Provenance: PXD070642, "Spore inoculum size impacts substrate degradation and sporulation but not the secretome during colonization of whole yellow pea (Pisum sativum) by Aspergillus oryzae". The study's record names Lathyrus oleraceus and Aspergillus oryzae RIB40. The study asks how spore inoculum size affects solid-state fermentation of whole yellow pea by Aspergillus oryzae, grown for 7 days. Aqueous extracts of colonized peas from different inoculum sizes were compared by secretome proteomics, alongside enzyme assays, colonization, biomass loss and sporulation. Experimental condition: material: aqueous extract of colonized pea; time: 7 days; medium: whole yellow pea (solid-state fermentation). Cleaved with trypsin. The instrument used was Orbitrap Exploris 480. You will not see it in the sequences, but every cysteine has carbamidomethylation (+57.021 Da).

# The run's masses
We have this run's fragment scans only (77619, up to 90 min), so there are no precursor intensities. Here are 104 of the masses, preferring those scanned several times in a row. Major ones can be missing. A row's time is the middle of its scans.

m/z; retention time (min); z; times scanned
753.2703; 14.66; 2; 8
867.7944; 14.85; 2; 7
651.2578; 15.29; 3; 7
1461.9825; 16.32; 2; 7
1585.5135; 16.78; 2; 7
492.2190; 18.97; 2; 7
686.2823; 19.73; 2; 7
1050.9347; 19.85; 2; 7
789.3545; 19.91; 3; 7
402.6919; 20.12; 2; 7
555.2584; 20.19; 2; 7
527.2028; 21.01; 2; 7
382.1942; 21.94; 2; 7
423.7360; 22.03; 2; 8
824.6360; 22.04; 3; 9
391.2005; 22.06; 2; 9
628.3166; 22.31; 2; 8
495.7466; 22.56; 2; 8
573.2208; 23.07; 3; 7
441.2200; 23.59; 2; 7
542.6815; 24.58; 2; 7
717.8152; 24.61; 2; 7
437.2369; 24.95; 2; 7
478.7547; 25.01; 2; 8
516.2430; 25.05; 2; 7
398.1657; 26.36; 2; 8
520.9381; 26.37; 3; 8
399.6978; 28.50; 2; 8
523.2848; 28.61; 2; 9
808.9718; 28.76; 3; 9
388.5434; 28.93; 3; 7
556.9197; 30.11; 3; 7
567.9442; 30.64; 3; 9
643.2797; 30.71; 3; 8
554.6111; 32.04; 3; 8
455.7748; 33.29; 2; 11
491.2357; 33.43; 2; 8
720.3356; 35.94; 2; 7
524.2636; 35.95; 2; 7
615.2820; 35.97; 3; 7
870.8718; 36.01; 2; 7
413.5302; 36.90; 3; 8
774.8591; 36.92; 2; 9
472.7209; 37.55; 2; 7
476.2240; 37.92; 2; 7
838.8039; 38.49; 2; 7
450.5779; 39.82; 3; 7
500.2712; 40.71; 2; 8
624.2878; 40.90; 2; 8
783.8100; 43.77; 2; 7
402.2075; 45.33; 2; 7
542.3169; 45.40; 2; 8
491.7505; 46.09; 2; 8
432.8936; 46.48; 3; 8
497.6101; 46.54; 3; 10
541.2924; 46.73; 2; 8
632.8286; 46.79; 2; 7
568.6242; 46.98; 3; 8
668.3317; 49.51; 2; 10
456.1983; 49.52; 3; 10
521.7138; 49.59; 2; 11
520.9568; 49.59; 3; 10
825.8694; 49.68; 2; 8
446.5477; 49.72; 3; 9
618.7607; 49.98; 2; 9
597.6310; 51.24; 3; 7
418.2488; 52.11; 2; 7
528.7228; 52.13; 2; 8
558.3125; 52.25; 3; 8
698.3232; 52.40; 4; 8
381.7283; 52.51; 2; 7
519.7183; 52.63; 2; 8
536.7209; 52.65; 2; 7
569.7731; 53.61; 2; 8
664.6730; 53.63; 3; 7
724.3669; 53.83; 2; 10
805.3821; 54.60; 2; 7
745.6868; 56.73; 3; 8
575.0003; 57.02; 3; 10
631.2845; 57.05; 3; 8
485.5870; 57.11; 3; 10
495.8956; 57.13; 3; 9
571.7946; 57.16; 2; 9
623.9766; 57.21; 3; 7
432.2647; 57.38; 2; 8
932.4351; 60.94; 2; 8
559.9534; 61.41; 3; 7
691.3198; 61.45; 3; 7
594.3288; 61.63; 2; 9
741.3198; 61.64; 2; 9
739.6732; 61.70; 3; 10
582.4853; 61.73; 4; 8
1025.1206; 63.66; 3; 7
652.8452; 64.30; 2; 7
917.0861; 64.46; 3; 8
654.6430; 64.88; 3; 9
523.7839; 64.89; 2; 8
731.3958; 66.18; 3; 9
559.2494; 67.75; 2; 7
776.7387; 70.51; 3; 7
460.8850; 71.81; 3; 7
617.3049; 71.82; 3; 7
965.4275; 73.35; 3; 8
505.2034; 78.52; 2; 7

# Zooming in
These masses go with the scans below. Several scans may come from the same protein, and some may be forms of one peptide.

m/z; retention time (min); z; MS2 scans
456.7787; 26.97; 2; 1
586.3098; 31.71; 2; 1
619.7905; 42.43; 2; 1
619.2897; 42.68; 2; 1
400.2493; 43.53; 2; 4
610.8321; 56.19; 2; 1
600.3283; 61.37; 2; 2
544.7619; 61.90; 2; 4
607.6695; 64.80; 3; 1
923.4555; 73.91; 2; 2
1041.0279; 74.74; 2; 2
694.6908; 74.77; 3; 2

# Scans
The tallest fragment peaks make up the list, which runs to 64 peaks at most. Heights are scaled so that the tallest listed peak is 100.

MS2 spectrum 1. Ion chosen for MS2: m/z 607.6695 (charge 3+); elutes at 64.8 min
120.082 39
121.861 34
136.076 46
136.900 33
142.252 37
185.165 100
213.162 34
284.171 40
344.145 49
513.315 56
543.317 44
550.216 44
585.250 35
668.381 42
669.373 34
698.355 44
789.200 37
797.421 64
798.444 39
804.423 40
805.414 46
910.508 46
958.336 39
Peptide matches: {"IVPNGTTNILEGVIDHK with an M+1 precursor": "fairly confident"}
Protein: Beta-mannosidase B (mndB, Q2TXB7)
Fragment assignments: 284.171 y2, 668.381 y6, 804.423 y15^2+, 213.162 b2, 797.421 b8, 910.508 b9, 185.165 a2

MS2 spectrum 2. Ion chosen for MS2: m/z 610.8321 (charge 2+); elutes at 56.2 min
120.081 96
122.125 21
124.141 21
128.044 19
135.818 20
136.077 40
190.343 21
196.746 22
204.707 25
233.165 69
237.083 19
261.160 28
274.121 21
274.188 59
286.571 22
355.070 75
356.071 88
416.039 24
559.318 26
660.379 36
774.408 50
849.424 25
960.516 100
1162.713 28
Peptide matches: {"FLSVNTGLDVR": "fairly confident"}
Protein: Beta-mannosidase B (mndB, Q2TXB7)
Fragment assignments: 274.188 y2, 559.318 y5, 660.379 y6, 774.408 y7, 960.516 y9, 261.160 b2, 233.165 a2, 120.081 immonium F

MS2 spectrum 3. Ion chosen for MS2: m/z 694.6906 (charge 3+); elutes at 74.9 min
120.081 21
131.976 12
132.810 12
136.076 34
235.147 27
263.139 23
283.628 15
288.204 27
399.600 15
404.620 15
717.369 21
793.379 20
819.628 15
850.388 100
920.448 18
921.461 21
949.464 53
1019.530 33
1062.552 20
Peptide matches: {"YVVEPGAFGVLVGSSSEDIR with an M+1 precursor": "fairly confident"}
Protein: beta-glucosidase (AO090701000274, Q2U8V9)
Fragment assignments: 288.204 y2, 793.379 y7, 850.388 y8, 949.464 y9, 1062.552 y10, 263.139 b2, 920.448 b9, 1019.530 b10, 235.147 a2, 120.081 immonium F, 136.076 immonium Y

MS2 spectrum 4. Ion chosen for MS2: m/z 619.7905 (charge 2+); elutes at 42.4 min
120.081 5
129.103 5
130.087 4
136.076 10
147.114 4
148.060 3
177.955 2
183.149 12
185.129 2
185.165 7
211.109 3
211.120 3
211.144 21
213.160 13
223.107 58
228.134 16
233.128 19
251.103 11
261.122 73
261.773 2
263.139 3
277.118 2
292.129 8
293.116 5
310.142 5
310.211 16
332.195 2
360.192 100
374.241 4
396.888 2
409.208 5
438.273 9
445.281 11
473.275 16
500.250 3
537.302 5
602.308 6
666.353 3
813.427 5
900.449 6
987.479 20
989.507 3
Peptide matches: {"SYSSFEYGAVK with an M+1 precursor": "confident"}
Protein: beta-glucosidase (AO090701000274, Q2U8V9)
Fragment assignments: 147.114 y1, 374.241 y4, 537.302 y5, 666.353 y6, 813.427 y7, 900.449 y8, 987.479 y9, 251.103 b2, 129.103 y1-H2O, 130.087 y1-NH3, 223.107 a2, 310.142 a3, 228.134 int GAV, 292.129 int YGA, 120.081 immonium F, 136.076 immonium Y

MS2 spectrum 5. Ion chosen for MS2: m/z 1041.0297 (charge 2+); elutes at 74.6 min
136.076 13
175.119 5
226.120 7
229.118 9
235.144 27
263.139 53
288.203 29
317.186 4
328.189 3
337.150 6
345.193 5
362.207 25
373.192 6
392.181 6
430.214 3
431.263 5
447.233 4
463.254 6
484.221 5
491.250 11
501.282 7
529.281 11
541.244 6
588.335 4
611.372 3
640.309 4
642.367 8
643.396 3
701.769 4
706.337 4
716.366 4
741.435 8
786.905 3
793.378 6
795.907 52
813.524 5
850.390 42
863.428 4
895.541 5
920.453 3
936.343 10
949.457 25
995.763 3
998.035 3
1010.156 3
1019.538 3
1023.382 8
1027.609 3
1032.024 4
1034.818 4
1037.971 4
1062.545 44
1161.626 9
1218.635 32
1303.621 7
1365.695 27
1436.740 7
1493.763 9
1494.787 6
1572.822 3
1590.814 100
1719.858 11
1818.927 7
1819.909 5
Peptide matches: {"YVVEPGAFGVLVGSSSEDIR": "confident"}
Protein: beta-glucosidase (AO090701000274, Q2U8V9)
Fragment assignments: 175.119 y1, 288.203 y2, 706.337 y6, 850.390 y8, 949.457 y9, 1062.545 y10, 1218.635 y12, 1365.695 y13, 1436.740 y14, 1493.763 y15, 1590.814 y16, 795.907 y16^2+, 1719.858 y17, 1818.927 y18, 263.139 b2, 362.207 b3, 491.250 b4, 716.366 b7, 863.428 b8, 920.453 b9, 786.905 y16-H2O^2+, 235.144 a2, 463.254 a4, 1032.024 prec-H2O^2+, 226.120 int PGA, 229.118 int VE, 328.189 int VVE, 529.281 int PGAFGV, 136.076 immonium Y

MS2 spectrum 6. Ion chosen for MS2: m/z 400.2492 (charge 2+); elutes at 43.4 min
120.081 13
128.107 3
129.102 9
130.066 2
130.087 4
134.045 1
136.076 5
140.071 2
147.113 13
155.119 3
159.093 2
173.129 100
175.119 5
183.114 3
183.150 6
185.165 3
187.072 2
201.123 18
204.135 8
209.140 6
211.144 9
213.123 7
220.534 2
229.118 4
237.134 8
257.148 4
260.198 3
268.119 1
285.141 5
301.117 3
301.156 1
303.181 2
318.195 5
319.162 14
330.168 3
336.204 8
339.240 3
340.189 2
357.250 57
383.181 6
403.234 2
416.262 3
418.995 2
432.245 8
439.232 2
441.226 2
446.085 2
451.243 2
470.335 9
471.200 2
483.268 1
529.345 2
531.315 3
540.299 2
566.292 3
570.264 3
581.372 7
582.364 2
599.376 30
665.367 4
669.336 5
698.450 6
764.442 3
Peptide matches: {"TVEIPLK": "confident"}
Protein: beta-glucosidase (AO090701000274, Q2U8V9)
Fragment assignments: 147.113 y1, 260.198 y2, 357.250 y3, 470.335 y4, 599.376 y5, 698.450 y6, 201.123 b2, 330.168 b3, 540.299 b5, 129.102 y1-H2O, 130.087 y1-NH3, 339.240 y3-H2O, 581.372 y5-H2O, 183.114 b2-H2O, 173.129 a2, 183.150 int IP-CO, 211.144 int IP, 229.118 int VE, 340.189 int EIP

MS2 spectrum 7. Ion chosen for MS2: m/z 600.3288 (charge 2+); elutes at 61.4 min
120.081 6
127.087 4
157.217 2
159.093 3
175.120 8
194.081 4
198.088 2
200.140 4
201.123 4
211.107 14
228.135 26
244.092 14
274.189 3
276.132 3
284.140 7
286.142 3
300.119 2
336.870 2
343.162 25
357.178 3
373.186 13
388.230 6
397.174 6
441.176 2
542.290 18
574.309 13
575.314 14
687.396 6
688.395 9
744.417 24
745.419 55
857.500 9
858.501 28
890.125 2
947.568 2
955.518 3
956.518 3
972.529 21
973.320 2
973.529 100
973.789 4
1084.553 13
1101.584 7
Peptide matches: {"VQDLGLWNVR": "confident"}
Protein: beta-glucosidase (AO090701000274, Q2U8V9)
Fragment assignments: 175.120 y1, 274.189 y2, 388.230 y3, 574.309 y4, 687.396 y5, 744.417 y6, 857.500 y7, 972.529 y8, 228.135 b2, 343.162 b3, 211.107 b2-NH3, 200.140 a2, 286.142 int DLG, 357.178 int QDL, 159.093 immonium W

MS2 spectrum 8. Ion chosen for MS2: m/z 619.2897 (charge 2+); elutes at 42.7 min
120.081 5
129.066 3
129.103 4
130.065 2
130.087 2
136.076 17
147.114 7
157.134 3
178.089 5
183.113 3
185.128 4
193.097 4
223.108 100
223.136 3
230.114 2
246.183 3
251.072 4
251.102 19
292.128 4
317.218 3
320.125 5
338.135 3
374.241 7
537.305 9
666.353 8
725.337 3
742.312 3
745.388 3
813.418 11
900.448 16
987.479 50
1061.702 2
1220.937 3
Peptide matches: {"SYSSFEYGAVK": "confident"}
Protein: beta-glucosidase (AO090701000274, Q2U8V9)
Fragment assignments: 147.114 y1, 246.183 y2, 317.218 y3, 374.241 y4, 537.305 y5, 666.353 y6, 813.418 y7, 900.448 y8, 987.479 y9, 251.102 b2, 338.135 b3, 129.103 y1-H2O, 130.087 y1-NH3, 320.125 b3-H2O, 223.108 a2, 129.066 int GA, 292.128 int YGA, 120.081 immonium F, 136.076 immonium Y

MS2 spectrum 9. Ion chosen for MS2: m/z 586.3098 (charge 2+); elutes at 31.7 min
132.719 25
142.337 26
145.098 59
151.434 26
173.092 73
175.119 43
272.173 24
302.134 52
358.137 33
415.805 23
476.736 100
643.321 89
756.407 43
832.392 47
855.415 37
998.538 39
Peptide matches: {"TAELIQQPDR with an M+1 precursor": "confident"}
Protein: Beta-mannosidase B (mndB, Q2TXB7)
Fragment assignments: 175.119 y1, 643.321 y5, 756.407 y6, 998.538 y8, 173.092 b2, 302.134 b3, 145.098 a2

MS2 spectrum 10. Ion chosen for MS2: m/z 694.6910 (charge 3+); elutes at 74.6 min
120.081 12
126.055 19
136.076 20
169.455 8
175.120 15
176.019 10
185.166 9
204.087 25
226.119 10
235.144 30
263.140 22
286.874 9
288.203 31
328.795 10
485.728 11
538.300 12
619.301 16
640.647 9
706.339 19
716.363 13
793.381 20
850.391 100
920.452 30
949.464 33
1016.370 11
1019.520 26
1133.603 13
Peptide matches: {"YVVEPGAFGVLVGSSSEDIR with an M+1 precursor": "confident"}
Protein: beta-glucosidase (AO090701000274, Q2U8V9)
Fragment assignments: 175.120 y1, 288.203 y2, 619.301 y5, 706.339 y6, 793.381 y7, 850.391 y8, 949.464 y9, 263.140 b2, 716.363 b7, 920.452 b9, 1019.520 b10, 235.144 a2, 226.119 int PGA, 120.081 immonium F, 136.076 immonium Y

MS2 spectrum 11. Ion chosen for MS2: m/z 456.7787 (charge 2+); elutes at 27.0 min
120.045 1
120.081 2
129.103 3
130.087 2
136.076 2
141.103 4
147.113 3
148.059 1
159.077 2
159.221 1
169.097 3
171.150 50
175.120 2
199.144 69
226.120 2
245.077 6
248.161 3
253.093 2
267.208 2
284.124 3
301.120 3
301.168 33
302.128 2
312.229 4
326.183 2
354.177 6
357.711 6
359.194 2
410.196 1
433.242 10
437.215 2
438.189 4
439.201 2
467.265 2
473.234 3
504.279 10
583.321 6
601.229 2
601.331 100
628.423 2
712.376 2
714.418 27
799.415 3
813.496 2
Peptide matches: {"VVIPAGQTK": "confident"}
Protein: beta-glucosidase (AO090701000274, Q2U8V9)
Fragment assignments: 147.113 y1, 248.161 y2, 433.242 y4, 504.279 y5, 601.331 y6, 301.168 y6^2+, 714.418 y7, 357.711 y7^2+, 199.144 b2, 312.229 b3, 129.103 y1-H2O, 130.087 y1-NH3, 359.194 y3-NH3, 583.321 y6-H2O, 171.150 a2, 141.103 int PA-CO, 169.097 int PA, 226.120 int PAG, 354.177 int PAGQ

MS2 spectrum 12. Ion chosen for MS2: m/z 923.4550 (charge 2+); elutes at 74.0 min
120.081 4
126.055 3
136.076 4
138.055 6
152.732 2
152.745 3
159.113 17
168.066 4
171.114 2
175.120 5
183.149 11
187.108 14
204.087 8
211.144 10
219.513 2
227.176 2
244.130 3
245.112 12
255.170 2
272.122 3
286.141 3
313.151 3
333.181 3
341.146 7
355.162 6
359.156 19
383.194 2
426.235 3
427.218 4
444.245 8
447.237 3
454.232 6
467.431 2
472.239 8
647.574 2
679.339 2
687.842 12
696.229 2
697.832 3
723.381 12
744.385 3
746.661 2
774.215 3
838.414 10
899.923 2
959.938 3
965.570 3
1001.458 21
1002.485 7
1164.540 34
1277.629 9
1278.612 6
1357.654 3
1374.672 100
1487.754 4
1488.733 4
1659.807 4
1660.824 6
Peptide matches: {"SVGDLPIYYDYLNSAR": "confident"}
Protein: beta-glucosidase (AO090701000274, Q2U8V9)
Fragment assignments: 175.120 y1, 447.237 y4, 723.381 y6, 838.414 y7, 1001.458 y8, 1164.540 y9, 1277.629 y10, 1374.672 y11, 687.842 y11^2+, 1487.754 y12, 744.385 y12^2+, 1659.807 y14, 187.108 b2, 244.130 b3, 359.156 b4, 472.239 b5, 1357.654 y11-NH3, 341.146 b4-H2O, 454.232 b5-H2O, 159.113 a2, 444.245 a5, 183.149 int LP-CO, 211.144 int LP, 272.122 int VGD, 286.141 int GDL, 383.194 int GDLP, 136.076 immonium Y, 1660.824 y14 M+1

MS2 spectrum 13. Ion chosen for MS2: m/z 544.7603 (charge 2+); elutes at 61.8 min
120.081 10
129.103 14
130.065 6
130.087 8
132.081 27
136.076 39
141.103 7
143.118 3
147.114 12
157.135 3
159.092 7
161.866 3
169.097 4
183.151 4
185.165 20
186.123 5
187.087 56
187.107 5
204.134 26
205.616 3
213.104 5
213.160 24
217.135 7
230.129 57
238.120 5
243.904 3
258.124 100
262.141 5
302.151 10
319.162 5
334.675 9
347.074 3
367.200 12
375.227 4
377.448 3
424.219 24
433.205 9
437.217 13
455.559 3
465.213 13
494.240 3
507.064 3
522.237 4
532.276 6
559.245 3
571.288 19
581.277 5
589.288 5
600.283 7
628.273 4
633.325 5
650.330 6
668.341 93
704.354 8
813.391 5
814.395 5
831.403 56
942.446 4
Peptide matches: {"AWYPFGYGK": "confident"}
Protein: beta-glucosidase (AO090701000274, Q2U8V9)
Fragment assignments: 147.114 y1, 204.134 y2, 367.200 y3, 424.219 y4, 571.288 y5, 668.341 y6, 334.675 y6^2+, 831.403 y7, 258.124 b2, 129.103 y1-H2O, 130.087 y1-NH3, 186.123 y2-H2O, 187.107 y2-NH3, 230.129 a2, 302.151 int PFG, 465.213 int YPFG, 522.237 int PFGYG, 120.081 immonium F, 136.076 immonium Y, 159.092 immonium W

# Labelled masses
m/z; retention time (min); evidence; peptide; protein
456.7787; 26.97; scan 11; VVIPAGQTK; beta-glucosidase (Q2U8V9)
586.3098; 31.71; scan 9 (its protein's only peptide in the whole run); TAELIQQPDR with an M+1 precursor; mndB (rests on one peptide)
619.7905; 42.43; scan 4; SYSSFEYGAVK with an M+1 precursor; beta-glucosidase (Q2U8V9)
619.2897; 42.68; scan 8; SYSSFEYGAVK; beta-glucosidase (Q2U8V9)
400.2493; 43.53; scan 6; TVEIPLK; beta-glucosidase (Q2U8V9)
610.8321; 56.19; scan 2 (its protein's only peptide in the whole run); FLSVNTGLDVR; mndB (rests on one peptide)
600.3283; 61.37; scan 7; VQDLGLWNVR; beta-glucosidase (Q2U8V9)
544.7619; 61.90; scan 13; AWYPFGYGK; beta-glucosidase (Q2U8V9)
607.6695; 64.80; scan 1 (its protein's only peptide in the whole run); IVPNGTTNILEGVIDHK with an M+1 precursor; mndB (rests on one peptide)
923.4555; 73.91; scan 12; SVGDLPIYYDYLNSAR; beta-glucosidase (Q2U8V9)
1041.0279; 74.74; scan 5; YVVEPGAFGVLVGSSSEDIR; beta-glucosidase (Q2U8V9)
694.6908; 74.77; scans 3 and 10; YVVEPGAFGVLVGSSSEDIR with an M+1 precursor; beta-glucosidase (Q2U8V9)

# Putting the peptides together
- Scans 1, 2 and 9: 3 peptides of Beta-mannosidase B (mndB, Q2TXB7). These scans cover residues 302-311, 700-710 and 720-736 of its 844 residues.
- Scans 3, 4, 5, 6, 7, 8, 10, 11, 12 and 13: 7 peptides of beta-glucosidase (AO090701000274, Q2U8V9). These scans cover residues 608-623, 650-669, 724-749 and 752-771 of its 779 residues.